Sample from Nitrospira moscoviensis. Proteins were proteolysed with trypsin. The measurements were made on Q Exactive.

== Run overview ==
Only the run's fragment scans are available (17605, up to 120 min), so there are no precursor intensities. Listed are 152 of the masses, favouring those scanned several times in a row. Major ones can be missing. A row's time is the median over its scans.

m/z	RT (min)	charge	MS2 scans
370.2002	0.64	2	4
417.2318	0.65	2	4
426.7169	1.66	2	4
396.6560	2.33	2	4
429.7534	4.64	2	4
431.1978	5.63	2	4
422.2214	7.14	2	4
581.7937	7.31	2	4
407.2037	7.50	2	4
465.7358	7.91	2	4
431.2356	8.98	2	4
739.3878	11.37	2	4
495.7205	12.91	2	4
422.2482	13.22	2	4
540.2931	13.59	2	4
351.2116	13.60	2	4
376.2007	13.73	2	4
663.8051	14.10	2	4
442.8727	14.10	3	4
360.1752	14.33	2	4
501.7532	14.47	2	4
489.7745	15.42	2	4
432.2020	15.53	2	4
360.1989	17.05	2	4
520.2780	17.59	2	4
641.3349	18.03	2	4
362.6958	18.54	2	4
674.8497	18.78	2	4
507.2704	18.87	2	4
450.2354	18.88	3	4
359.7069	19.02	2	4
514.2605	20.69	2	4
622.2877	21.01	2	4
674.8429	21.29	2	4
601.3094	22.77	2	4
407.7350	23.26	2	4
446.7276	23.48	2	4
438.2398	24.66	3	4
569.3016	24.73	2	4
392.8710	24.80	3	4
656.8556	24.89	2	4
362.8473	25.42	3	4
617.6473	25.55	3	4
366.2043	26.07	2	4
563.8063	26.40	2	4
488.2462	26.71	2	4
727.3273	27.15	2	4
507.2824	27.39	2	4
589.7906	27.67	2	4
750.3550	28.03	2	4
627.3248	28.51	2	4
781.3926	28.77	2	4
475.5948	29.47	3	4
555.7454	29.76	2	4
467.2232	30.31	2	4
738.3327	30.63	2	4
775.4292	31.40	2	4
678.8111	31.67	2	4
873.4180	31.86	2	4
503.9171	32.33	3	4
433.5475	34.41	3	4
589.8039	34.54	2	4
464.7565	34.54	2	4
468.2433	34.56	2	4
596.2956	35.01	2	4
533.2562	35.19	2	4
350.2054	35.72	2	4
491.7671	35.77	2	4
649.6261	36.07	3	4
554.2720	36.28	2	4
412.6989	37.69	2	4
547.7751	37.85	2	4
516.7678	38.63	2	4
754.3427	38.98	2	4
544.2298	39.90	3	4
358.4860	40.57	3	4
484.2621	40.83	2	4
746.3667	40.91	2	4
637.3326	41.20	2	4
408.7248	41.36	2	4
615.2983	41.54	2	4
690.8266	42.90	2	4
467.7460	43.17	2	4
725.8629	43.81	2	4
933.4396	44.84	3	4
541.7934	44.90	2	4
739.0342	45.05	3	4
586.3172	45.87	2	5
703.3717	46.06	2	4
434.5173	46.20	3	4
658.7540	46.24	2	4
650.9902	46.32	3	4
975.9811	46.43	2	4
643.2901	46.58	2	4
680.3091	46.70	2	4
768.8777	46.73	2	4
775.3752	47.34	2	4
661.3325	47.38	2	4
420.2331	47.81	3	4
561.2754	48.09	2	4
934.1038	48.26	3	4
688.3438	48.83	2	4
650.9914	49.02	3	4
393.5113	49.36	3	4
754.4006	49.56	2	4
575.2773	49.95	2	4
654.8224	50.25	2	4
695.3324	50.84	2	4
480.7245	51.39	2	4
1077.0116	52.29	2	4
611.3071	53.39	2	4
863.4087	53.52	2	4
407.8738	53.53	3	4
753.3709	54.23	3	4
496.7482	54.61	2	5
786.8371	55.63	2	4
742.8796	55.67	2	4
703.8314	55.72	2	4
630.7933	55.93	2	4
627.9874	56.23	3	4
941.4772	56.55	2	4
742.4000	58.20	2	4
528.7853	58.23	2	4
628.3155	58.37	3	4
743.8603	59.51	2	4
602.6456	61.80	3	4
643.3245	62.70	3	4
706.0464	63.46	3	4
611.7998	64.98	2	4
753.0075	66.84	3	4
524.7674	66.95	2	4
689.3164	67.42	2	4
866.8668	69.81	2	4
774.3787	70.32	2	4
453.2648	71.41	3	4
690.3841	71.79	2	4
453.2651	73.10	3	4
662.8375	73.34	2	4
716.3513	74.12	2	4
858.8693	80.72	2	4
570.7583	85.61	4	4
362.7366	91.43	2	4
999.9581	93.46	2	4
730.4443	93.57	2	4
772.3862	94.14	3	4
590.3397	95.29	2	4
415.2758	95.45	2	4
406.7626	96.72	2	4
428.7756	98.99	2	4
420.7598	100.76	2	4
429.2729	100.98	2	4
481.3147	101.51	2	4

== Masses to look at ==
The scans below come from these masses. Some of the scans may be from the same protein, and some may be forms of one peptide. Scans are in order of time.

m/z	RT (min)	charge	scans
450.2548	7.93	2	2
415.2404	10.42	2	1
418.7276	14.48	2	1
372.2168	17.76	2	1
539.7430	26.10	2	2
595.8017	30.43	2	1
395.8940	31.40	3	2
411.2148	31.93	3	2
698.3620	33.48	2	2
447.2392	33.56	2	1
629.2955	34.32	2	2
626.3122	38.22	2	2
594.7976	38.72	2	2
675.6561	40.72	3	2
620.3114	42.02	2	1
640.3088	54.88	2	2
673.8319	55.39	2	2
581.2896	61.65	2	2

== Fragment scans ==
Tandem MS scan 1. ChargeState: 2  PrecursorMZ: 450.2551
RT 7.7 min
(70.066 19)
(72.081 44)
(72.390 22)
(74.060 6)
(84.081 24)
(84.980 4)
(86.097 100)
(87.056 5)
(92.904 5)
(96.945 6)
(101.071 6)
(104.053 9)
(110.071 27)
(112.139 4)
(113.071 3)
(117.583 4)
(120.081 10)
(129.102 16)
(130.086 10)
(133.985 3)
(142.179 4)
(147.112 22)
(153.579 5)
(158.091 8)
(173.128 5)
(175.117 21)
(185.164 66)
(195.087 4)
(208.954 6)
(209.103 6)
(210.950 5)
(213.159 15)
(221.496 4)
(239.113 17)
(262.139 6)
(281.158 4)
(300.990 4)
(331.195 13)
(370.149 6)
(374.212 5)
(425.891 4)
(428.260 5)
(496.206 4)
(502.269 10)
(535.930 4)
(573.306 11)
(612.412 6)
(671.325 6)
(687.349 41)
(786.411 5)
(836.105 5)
Leading candidate: LVNAQQAR
Posterior probability: 99%
Alternatives: none close
Protein: DNA topoisomerase 1 (topA, A0A0K2G8P4)
Peaks accounted for: immonium L/I (86.097), a2 (185.164), immonium V (72.081), y6 (687.349), y1 (175.117), b2 (213.159), y5 (573.306), y4 (502.269), y1-NH3 (158.091), immonium Q (101.071), y3 (374.212), y7 (786.411), immonium N (87.056)

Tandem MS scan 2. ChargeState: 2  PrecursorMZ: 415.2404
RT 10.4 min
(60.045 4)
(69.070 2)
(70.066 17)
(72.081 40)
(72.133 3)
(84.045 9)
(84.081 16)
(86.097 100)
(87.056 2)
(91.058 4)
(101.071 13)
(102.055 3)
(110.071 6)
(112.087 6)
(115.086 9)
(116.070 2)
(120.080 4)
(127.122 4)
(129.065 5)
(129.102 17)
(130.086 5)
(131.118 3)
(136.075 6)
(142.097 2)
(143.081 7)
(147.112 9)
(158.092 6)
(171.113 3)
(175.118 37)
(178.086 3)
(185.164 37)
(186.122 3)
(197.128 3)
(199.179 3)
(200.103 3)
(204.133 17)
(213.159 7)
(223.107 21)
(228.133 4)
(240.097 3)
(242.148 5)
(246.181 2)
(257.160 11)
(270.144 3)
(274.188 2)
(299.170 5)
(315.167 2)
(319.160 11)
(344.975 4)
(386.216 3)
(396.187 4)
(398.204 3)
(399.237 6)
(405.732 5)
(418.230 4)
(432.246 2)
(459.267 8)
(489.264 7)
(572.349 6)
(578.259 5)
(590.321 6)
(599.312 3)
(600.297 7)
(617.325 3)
Leading candidate: IVQAVDGK
Posterior probability: 99%
Alternatives: none close
Protein: DNA topoisomerase 1 (topA, A0A0K2G8P4)
Peaks accounted for: immonium L/I (86.097), immonium V (72.081), a2 (185.164), y2 (204.133), y1-H2O (129.102), immonium K-NH3 (84.081), immonium Q (101.071), y3 (319.160), immonium Q-NH3 (84.045), y1 (147.112), b2 (213.159), y6-NH3 (600.297), y5 (489.264), internal VQA (299.170), y1-NH3 (130.086), y4 (418.230), internal VQ (228.133), internal QA (200.103), y2-H2O (186.122), y6 (617.325), y6-H2O (599.312), internal AV (171.113)

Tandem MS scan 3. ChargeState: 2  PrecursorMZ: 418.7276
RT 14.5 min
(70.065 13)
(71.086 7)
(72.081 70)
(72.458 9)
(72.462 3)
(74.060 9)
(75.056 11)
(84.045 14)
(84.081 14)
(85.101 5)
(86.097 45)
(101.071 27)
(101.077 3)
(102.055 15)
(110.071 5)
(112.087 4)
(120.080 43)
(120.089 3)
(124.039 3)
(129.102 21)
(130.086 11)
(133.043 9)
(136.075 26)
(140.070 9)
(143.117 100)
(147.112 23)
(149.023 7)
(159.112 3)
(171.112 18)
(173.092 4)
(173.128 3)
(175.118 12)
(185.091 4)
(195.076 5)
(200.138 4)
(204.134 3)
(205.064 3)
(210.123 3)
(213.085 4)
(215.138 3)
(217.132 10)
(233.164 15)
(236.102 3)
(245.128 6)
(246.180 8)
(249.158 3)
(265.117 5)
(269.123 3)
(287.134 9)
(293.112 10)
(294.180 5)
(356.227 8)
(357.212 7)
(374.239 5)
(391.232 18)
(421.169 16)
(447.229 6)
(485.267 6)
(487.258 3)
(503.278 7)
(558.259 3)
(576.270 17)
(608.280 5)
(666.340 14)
Leading candidate: AVYEQVK
Posterior probability: 99%
Alternatives: none close
Protein: DUF255 domain-containing protein (NITMOv2_2100, A0A0K2GD45)
Peaks accounted for: a2 (143.117), immonium V (72.081), immonium Q (101.071), immonium Y (136.075), y1 (147.112), y1-H2O (129.102), b2 (171.112), internal YEQ (421.169), immonium E (102.055), y5 (666.340), immonium K-NH3 (84.081), immonium E-H2O (84.045), y1-NH3 (130.086), y3-H2O (356.227), y2 (246.180), y3-NH3 (357.212), y4 (503.278), y4-H2O (485.267), y3 (374.239)

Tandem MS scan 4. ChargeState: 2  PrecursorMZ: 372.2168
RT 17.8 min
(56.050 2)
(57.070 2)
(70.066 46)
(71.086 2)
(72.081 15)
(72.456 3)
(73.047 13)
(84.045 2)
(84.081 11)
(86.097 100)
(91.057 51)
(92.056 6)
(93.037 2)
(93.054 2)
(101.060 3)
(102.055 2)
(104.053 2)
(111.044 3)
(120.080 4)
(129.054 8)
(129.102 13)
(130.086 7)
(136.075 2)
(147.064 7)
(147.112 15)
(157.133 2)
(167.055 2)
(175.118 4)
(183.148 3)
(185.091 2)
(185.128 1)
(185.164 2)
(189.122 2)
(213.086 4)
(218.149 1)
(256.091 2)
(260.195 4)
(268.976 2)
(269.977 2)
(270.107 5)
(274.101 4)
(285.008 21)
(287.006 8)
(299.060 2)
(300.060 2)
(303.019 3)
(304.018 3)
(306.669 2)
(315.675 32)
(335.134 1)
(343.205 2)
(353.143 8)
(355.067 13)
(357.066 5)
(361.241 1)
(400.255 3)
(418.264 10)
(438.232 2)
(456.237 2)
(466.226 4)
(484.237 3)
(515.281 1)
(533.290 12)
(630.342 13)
Leading candidate: LPDGTIK
Posterior probability: 99%
Alternatives: none close
Protein: DNA topoisomerase 1 (topA, A0A0K2G8P4)
Peaks accounted for: immonium L/I (86.097), immonium P (70.066), y6²⁺ (315.675), y1 (147.112), y6 (630.342), y1-H2O (129.102), y5 (533.290), immonium K-NH3 (84.081), y4 (418.264), y1-NH3 (130.086), internal PDG (270.107), internal PD (213.086), y2 (260.195), b5-H2O (466.226), internal DGT (274.101), a2 (183.148), b5 (484.237), y4-H2O (400.255), internal PD-CO (185.091), internal DGT-H2O (256.091), y6-H2O²⁺ (306.669), y3 (361.241), y5-H2O (515.281)

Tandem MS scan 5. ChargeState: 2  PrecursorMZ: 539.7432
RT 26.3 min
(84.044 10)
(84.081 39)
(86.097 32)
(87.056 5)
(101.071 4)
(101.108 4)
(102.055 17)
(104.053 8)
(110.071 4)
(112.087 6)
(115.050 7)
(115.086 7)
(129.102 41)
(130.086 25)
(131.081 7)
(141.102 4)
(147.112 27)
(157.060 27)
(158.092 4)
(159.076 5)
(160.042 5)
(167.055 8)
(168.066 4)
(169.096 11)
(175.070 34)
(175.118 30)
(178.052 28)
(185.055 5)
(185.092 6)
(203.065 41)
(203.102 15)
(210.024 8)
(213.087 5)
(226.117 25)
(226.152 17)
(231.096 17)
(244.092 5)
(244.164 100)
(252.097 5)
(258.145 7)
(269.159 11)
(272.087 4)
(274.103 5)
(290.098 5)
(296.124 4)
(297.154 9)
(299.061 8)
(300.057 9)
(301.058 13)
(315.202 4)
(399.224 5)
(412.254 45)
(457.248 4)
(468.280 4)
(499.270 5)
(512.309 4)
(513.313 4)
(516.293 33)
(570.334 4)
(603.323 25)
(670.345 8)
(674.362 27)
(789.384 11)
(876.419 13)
Leading candidate: SDSDASPLMR
Posterior probability: 99%
Alternatives: none close
Protein: DNA mismatch repair protein MutS (mutS, A0A0K2GIR2)
Peaks accounted for: b2 (203.065), a2 (175.070), y4 (516.293), immonium L/I (86.097), y1 (175.118), y6 (674.362), y5 (603.323), y8 (876.419), y7 (789.384), immonium M (104.053), immonium R-NH3 (112.087), y4-NH3 (499.270), internal SDA (274.103), b2-H2O (185.055), b3 (290.098), b3-H2O (272.087), y1-NH3 (158.092)

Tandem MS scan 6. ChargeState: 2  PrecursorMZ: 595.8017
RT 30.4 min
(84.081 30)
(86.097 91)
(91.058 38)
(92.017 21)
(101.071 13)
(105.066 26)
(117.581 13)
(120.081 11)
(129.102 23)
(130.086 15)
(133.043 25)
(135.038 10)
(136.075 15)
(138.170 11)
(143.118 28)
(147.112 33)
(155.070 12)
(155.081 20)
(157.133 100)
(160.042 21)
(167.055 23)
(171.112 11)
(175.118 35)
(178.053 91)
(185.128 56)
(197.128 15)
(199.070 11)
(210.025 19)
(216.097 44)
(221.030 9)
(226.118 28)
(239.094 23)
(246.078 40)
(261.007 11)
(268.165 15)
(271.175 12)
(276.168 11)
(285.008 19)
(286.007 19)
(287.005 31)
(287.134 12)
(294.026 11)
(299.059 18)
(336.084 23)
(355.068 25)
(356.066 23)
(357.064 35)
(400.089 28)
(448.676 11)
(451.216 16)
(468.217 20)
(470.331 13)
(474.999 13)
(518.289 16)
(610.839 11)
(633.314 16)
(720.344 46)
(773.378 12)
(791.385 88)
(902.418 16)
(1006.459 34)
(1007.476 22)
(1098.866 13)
Leading candidate: ALSQASDELTR
Posterior probability: 99%
Alternatives: none close
Protein: DNA mismatch repair protein MutS (mutS, A0A0K2GIR2)
Peaks accounted for: a2 (157.133), immonium L/I (86.097), y7 (791.385), b2 (185.128), y6 (720.344), y1 (175.118), y9 (1006.459), y4 (518.289), y8-NH3 (902.418), y8-H2O²⁺ (451.216), y5 (633.314), immonium Q (101.071), y7-H2O (773.378), internal SQA (287.134), y2 (276.168)

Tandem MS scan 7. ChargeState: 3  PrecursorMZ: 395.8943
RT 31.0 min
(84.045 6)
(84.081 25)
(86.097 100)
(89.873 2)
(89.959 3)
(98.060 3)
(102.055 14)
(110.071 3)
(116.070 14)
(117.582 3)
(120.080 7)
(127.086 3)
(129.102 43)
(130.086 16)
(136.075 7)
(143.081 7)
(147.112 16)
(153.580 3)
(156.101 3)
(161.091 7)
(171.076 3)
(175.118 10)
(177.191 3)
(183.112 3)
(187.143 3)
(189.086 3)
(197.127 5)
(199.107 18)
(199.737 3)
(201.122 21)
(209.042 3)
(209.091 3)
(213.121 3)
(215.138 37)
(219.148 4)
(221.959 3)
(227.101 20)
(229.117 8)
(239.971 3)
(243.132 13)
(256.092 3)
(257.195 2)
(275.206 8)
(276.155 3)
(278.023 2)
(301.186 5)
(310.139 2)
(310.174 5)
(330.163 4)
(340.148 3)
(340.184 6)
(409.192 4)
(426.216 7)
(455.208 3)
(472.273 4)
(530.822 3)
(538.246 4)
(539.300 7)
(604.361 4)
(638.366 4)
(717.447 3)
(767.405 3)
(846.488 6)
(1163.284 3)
Leading candidate: LEPELDTIKK
Posterior probability: 99%
Alternatives: none close
Protein: Pyruvate carboxylase subunit B (pycB, A0A0K2G978)
Peaks accounted for: immonium L/I (86.097), y1-H2O (129.102), a2 (215.138), immonium K-NH3 (84.081), y1 (147.112), y1-NH3 (130.086), immonium E (102.055), b2 (243.132), y2 (275.206), immonium E-H2O (84.045), y7 (846.488), b3 (340.184), y5 (604.361), internal LDT (330.163), y8²⁺ (472.273), y6 (717.447), internal PELD (455.208), y2-H2O (257.195)

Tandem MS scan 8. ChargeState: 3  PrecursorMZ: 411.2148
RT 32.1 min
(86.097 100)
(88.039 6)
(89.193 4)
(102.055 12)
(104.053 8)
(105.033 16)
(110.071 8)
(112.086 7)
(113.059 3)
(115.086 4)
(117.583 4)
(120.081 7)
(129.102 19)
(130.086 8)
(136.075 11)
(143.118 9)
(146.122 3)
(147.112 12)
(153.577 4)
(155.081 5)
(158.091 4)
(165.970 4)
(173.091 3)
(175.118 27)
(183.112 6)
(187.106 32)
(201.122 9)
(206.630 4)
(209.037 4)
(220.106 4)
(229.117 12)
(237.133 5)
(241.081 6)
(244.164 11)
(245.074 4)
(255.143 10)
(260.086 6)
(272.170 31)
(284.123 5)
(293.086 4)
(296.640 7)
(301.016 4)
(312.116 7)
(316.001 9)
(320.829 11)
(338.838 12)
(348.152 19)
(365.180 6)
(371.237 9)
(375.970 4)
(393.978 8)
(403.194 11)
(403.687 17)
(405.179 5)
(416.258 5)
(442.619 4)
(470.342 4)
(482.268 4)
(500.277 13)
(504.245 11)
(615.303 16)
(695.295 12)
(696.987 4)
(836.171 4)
Leading candidate: M[Oxidation]KEVLDEVPR
Posterior probability: 99%
Alternatives: none close
Protein: Pyruvate carboxylase subunit B (pycB, A0A0K2G978)
Peaks accounted for: immonium L/I (86.097), y2 (272.170), y1 (175.118), y5 (615.303), y4 (500.277), immonium E (102.055), b4 (504.245), y2-NH3 (255.143), y3 (371.237), immonium M (104.053), immonium R-NH3 (112.086), immonium D (88.039), b3 (405.179), y1-NH3 (158.091), y4-H2O (482.268)

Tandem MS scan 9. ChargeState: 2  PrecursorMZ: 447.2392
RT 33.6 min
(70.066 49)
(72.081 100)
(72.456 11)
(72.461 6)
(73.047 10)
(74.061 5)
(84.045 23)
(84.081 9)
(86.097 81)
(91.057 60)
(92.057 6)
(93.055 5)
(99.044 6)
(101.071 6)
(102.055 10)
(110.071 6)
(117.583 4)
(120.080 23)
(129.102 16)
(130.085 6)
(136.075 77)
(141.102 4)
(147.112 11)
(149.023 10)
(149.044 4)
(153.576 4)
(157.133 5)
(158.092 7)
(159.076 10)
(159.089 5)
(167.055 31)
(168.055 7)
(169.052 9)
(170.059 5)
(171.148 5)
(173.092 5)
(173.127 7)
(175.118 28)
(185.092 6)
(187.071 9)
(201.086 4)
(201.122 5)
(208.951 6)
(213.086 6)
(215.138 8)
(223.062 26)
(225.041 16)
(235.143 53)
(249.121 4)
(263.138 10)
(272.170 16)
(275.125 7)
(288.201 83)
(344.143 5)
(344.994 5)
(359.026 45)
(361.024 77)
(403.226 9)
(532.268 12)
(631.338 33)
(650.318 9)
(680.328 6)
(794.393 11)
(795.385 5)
Leading candidate: VYVEDLR
Posterior probability: 99%
Alternatives: none close
Protein: Argininosuccinate synthase (argG, A0A0K2G8A9)
Peaks accounted for: immonium V (72.081), y2 (288.201), immonium L/I (86.097), immonium Y (136.075), a2 (235.143), y5 (631.338), y1 (175.118), immonium E-H2O (84.045), y4 (532.268), y6 (794.393), immonium E (102.055), b2 (263.138), y3 (403.226), y1-NH3 (158.092), internal VED (344.143)

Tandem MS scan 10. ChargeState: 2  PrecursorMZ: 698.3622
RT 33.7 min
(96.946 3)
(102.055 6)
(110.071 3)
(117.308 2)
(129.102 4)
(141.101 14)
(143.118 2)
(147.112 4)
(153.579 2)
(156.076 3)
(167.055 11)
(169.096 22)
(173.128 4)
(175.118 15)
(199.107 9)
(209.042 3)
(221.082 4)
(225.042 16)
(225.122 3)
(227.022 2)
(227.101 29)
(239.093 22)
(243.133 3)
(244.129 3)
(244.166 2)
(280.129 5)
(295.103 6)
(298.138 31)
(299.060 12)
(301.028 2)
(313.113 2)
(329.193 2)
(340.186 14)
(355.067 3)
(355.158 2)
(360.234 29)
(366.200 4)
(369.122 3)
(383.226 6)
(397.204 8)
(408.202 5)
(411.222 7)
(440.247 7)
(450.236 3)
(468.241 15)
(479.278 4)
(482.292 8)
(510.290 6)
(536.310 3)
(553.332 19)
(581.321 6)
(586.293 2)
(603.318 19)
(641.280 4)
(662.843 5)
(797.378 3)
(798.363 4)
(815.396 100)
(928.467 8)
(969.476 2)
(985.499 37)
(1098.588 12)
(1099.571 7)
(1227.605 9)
Leading candidate: APELGIPDQDGKR
Posterior probability: 99%
Alternatives: none close
Protein: thioredoxin-dependent peroxiredoxin (bcp, A0A0K2GAH9)
Peaks accounted for: y7 (815.396), y9 (985.499), b3 (298.138), internal PE (227.101), y3 (360.234), b2 (169.096), a6 (553.332), y5 (603.318), y1 (175.118), b5 (468.241), a2 (141.101), internal PEL (340.186), y10 (1098.588), internal PE-CO (199.107), internal PELG (397.204), a5 (440.247), b4 (411.222), a4 (383.226), immonium E (102.055), internal PELGI (510.290), b6 (581.321), y12²⁺ (662.843), b3-H2O (280.129), y7²⁺ (408.202), y7-NH3 (798.363), internal EL-H2O (225.122), internal EL (243.133), b5-H2O (450.236), y5-NH3 (586.293)

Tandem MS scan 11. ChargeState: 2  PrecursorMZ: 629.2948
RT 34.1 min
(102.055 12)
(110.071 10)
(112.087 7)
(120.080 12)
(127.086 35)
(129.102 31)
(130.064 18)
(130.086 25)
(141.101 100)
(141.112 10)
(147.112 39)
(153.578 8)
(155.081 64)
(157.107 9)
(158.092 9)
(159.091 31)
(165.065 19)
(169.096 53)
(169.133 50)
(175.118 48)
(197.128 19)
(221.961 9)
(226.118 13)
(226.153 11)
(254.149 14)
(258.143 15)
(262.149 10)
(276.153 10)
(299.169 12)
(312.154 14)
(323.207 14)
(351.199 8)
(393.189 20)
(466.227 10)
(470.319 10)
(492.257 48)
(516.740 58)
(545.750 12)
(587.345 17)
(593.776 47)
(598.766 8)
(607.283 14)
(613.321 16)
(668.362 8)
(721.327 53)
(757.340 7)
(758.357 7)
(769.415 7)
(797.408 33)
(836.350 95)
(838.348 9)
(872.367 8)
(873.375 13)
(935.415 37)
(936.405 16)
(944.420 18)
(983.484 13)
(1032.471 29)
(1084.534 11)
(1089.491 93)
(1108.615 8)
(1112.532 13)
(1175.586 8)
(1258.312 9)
Leading candidate: APGPVDNDVMSR
Posterior probability: 99%
Alternatives: none close
Protein: Pyruvate carboxylase subunit B (pycB, A0A0K2G978)
Peaks accounted for: a2 (141.101), y7 (836.350), y10 (1089.491), internal PG (155.081), y9²⁺ (516.740), b2 (169.096), y6 (721.327), internal PV-CO (169.133), y4 (492.257), y1 (175.118), y11²⁺ (593.776), y8 (935.415), internal PG-CO (127.086), y9 (1032.471), y3 (393.189), internal PV (197.128), y5 (607.283), internal GPV (254.149), internal PVD (312.154), b3 (226.118), y2 (262.149), internal PGPVD (466.227), y1-H2O (157.107), y1-NH3 (158.092), internal PGPV (351.199), immonium R-NH3 (112.087)

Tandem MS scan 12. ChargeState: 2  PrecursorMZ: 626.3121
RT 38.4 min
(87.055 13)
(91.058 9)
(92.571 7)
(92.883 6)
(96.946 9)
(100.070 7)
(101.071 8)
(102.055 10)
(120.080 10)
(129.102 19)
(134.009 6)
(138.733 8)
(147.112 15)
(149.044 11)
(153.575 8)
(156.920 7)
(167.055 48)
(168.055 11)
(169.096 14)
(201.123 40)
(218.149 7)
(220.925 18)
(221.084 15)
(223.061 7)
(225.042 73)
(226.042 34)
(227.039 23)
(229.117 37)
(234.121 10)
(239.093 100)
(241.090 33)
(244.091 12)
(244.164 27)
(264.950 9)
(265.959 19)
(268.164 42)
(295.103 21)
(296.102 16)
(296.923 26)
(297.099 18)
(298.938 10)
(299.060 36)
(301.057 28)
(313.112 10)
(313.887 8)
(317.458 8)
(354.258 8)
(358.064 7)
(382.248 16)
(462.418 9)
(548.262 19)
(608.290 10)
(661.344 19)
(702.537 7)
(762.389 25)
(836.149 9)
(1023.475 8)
Leading candidate: VENFTLSDQAK
Posterior probability: 99%
Alternatives: none close
Protein: Antitoxin SocA-like Panacea domain-containing protein (NITMOv2_0917, A0A0K2G8Q2)
Peaks accounted for: a2 (201.123), b2 (229.117), y7 (762.389), y5 (548.262), y6 (661.344), y1-H2O (129.102), y1 (147.112), immonium N (87.055), immonium E (102.055), immonium F (120.080), immonium Q (101.071), y2 (218.149)

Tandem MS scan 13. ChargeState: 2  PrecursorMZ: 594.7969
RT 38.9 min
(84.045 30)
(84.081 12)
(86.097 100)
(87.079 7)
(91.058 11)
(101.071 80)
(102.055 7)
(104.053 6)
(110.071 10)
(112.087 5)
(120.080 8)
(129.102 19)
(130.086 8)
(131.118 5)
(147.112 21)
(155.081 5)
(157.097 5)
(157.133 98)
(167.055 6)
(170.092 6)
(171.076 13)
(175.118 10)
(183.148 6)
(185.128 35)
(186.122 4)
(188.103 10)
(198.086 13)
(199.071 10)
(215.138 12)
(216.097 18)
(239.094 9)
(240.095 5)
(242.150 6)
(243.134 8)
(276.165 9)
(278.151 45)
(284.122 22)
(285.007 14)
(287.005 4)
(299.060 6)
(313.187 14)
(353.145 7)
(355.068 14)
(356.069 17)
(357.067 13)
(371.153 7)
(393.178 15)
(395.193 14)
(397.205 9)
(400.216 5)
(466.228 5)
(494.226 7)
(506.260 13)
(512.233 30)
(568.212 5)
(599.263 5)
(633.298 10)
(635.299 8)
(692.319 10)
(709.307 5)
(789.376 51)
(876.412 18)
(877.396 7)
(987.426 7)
Leading candidate: ALQSPGEIDMK
Posterior probability: 99%
Alternatives: none close
Protein: DNA topoisomerase 1 (topA, A0A0K2G8P4)
Peaks accounted for: immonium L/I (86.097), a2 (157.133), immonium Q (101.071), y7 (789.376), y2 (278.151), b2 (185.128), immonium E-H2O (84.045), internal PGEID (512.233), internal PGE (284.122), y1 (147.112), y1-H2O (129.102), y8 (876.412), internal QS (216.097), y3 (393.178), b3 (313.187), y7²⁺ (395.193), internal QS-H2O (198.086), y4 (506.260), internal EI-CO (215.138), immonium K-NH3 (84.081), internal QS-CO (188.103), y6 (692.319), internal PGEI (397.205), y1-NH3 (130.086), y5 (635.299), internal EI (243.134), internal SPGE (371.153), immonium E (102.055), y9-NH3²⁺ (494.226), internal LQ (242.150), immonium M (104.053), b4 (400.216), internal PG (155.081)

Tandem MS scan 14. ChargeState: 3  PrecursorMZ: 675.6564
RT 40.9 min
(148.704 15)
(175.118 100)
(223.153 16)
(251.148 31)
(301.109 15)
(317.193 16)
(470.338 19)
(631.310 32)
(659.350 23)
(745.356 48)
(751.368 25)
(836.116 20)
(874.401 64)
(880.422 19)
Leading candidate: LHSINGEEASIENGEQAAR
Posterior probability: 90%
Alternatives: none close
Protein: DNA topoisomerase 1 (topA, A0A0K2G8P4)
Peaks accounted for: y1 (175.118), y8 (874.401), y7 (745.356), y6 (631.310), b2 (251.148), b7 (751.368), b8 (880.422), y3 (317.193), a2 (223.153)

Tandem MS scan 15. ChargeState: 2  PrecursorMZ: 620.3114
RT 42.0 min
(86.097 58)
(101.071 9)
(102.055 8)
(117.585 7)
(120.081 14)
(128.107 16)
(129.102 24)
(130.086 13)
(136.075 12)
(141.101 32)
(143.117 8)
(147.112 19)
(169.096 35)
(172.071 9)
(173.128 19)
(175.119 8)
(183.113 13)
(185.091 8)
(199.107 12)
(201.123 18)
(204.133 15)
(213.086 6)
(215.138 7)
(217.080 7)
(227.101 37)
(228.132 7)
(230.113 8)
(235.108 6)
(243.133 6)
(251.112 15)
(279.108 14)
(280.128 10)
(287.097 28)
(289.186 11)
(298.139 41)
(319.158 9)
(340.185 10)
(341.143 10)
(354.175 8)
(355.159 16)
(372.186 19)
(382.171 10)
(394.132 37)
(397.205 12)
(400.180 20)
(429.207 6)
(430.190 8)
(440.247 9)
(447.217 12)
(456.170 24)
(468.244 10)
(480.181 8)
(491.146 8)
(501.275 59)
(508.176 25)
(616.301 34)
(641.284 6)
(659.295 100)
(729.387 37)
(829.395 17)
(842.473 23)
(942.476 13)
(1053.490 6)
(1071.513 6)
Against scan 10, the neutral mass is about 156.10 Da lighter. The peaks in common include that scan's b2, b3 and b5. Moved by the same mass: scan 10's y3 to 204.133 (y2 here), y5 to 447.217 (y4 here), y7 to 659.295 (y6 here), y9 to 829.395 (y8 here), y10 to 942.476 (y9 here).
Leading candidate: APELGIPDQDGK
Posterior probability: 99%
Alternatives: none close
Protein: thioredoxin-dependent peroxiredoxin (bcp, A0A0K2GAH9)
Peaks accounted for: y6 (659.295), immonium L/I (86.097), b3 (298.139), b2 (169.096), a2 (141.101), internal PDQD (456.170), y1-H2O (129.102), y1 (147.112), y8 (829.395), y2 (204.133), y1-NH3 (130.086), y9 (942.476), internal PELG (397.205), y4 (447.217), b3-H2O (280.128), b5 (468.244), internal PEL (340.185), internal PDQ (341.143), a5 (440.247), immonium Q (101.071), y3 (319.158), y4-NH3 (430.190), immonium E (102.055), y10 (1071.513), y6-H2O (641.284), y4-H2O (429.207)

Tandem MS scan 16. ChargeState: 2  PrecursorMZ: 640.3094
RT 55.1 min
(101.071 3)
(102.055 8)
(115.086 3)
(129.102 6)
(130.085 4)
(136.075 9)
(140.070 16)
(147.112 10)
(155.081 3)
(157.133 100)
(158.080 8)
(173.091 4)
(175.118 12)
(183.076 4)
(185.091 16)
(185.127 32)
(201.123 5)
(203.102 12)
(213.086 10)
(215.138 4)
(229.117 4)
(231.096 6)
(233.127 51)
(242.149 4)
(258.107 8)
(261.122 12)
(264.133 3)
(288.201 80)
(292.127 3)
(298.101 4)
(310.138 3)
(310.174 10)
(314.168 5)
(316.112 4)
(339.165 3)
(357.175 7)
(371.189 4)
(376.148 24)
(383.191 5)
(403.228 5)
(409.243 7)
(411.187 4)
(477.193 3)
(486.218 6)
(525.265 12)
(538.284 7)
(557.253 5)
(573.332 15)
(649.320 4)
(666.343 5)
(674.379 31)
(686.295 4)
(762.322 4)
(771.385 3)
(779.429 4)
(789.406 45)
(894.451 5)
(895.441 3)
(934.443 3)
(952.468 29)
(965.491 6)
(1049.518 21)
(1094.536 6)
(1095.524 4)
Leading candidate: ETPYDTGLDLR
Posterior probability: 99%
Alternatives: none close
Protein: Pyruvate carboxylase subunit B (pycB, A0A0K2G978)
Peaks accounted for: y2 (288.201), internal PY-CO (233.127), y7 (789.406), y6 (674.379), y8 (952.468), internal PYD (376.148), y9 (1049.518), y5 (573.332), y9²⁺ (525.265), a2 (203.102), internal PY (261.122), y1 (175.118), b2-H2O (213.086), immonium Y (136.075), a1 (102.055), b2 (231.096), internal LD-CO (201.123), y3 (403.228), internal LD (229.117), internal TPYD (477.193), b3-H2O (310.138)

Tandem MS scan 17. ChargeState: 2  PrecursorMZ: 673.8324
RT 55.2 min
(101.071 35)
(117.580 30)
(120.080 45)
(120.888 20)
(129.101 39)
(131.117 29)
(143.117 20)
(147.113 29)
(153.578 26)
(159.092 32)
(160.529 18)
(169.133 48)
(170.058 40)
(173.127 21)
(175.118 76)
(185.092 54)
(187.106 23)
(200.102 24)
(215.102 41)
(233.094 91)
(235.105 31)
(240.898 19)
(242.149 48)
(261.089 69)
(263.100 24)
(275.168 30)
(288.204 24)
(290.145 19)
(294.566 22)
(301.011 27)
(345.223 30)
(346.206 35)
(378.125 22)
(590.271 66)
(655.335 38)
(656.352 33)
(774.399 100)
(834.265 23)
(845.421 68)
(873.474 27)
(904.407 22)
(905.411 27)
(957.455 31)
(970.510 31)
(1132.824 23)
Leading candidate: EMLQAAIDEAQK
Posterior probability: 99%
Alternatives: none close
Protein: Argininosuccinate synthase (argG, A0A0K2G8A9)
Peaks accounted for: y7 (774.399), a2 (233.094), b2 (261.089), y8 (845.421), y5 (590.271), y1-H2O (129.101), immonium Q (101.071), y3 (346.206), y2 (275.168), y1 (147.113)

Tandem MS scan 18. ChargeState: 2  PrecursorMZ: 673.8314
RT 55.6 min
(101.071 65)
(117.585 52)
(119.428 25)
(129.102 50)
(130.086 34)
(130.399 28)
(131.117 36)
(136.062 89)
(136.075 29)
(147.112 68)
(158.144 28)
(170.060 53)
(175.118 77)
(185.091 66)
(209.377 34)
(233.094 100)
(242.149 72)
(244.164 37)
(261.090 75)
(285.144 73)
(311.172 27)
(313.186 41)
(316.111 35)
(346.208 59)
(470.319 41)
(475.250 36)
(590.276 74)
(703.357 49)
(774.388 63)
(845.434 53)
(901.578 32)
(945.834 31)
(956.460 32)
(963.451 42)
The same precursor as scan 17 and at about the same time. The peaks in common include that scan's b2, y1, y3, y5 and y8.
Leading candidate: EMLQAAIDEAQK
Posterior probability: 99%
Alternatives: none close
Protein: Argininosuccinate synthase (argG, A0A0K2G8A9)
Peaks accounted for: a2 (233.094), b2 (261.090), y5 (590.276), y1 (147.112), immonium Q (101.071), y3 (346.208), y8 (845.434), y1-H2O (129.102), y6 (703.357), internal LQA (313.186), y4 (475.250), internal DEA (316.111), y1-NH3 (130.086), y9-NH3 (956.460)

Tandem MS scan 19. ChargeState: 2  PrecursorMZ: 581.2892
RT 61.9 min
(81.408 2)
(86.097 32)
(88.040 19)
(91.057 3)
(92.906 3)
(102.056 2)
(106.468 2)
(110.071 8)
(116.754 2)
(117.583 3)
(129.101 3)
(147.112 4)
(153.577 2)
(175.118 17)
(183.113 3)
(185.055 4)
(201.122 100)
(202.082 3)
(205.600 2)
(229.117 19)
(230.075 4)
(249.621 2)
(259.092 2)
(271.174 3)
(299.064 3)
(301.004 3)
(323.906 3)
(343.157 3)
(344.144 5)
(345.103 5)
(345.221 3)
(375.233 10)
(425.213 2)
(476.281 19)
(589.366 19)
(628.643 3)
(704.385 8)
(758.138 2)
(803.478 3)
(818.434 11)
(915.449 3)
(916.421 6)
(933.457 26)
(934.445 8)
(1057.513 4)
Leading candidate: DLDNDLTSLR
Posterior probability: 99%
Alternatives: none close
Protein: Antitoxin SocA-like Panacea domain-containing protein (NITMOv2_0917, A0A0K2G8Q2)
Peaks accounted for: a2 (201.122), immonium L/I (86.097), y8 (933.457), y4 (476.281), y5 (589.366), a1 (88.040), b2 (229.117), y1 (175.118), y7 (818.434), y3 (375.233), y6 (704.385), internal DND (345.103), b3 (344.144), internal DN (230.075), internal LDN (343.157), y8-H2O (915.449), internal DN-CO (202.082), y2-NH3 (271.174)

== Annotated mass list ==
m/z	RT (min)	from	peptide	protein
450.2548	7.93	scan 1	LVNAQQAR	topA
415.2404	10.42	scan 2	IVQAVDGK	topA
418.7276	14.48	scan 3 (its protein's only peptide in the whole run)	AVYEQVK	DUF255 domain-containing protein (A0A0K2GD45) (rests on one peptide)
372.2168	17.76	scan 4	LPDGTIK	topA
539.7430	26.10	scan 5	SDSDASPLMR	mutS
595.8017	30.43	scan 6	ALSQASDELTR	mutS
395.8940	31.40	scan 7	LEPELDTIKK	pycB
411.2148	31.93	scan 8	M[Oxidation]KEVLDEVPR	pycB
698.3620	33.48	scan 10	APELGIPDQDGKR	bcp
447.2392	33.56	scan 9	VYVEDLR	argG
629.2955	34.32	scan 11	APGPVDNDVMSR	pycB
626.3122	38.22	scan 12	VENFTLSDQAK	Antitoxin SocA-like Panacea domain-containing protein (A0A0K2G8Q2)
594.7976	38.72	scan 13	ALQSPGEIDMK	topA
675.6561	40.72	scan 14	LHSINGEEASIENGEQAAR	topA
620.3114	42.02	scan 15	APELGIPDQDGK	bcp
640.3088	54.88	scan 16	ETPYDTGLDLR	pycB
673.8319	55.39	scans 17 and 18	EMLQAAIDEAQK	argG
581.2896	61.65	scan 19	DLDNDLTSLR	Antitoxin SocA-like Panacea domain-containing protein (A0A0K2G8Q2)

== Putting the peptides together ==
- Scans 1, 2, 4, 13 and 14: 5 peptides of DNA topoisomerase 1 (topA, A0A0K2G8P4). These scans cover residues 127-145, 215-241 and 648-654 of its 780 residues.
- Scans 5 and 6: 2 peptides of DNA mismatch repair protein MutS (mutS, A0A0K2GIR2). These scans cover residues 2-11 and 166-176 of its 884 residues.
- Scans 7, 8, 11 and 16: 4 peptides of Pyruvate carboxylase subunit B (pycB, A0A0K2G978). These scans cover residues 292-302, 358-367, 417-428 and 444-453 of its 651 residues.
- Scans 9, 17 and 18: 2 peptides of Argininosuccinate synthase (argG, A0A0K2G8A9). These scans cover residues 62-68 and 326-337 of its 404 residues.
- Scans 10 and 15: 2 peptides of thioredoxin-dependent peroxiredoxin (bcp, A0A0K2GAH9). These scans cover residues 11-23 of its 155 residues.
- Scans 12 and 19: 2 peptides of Antitoxin SocA-like Panacea domain-containing protein (NITMOv2_0917, A0A0K2G8Q2). These scans cover residues 66-75 and 80-90 of its 198 residues.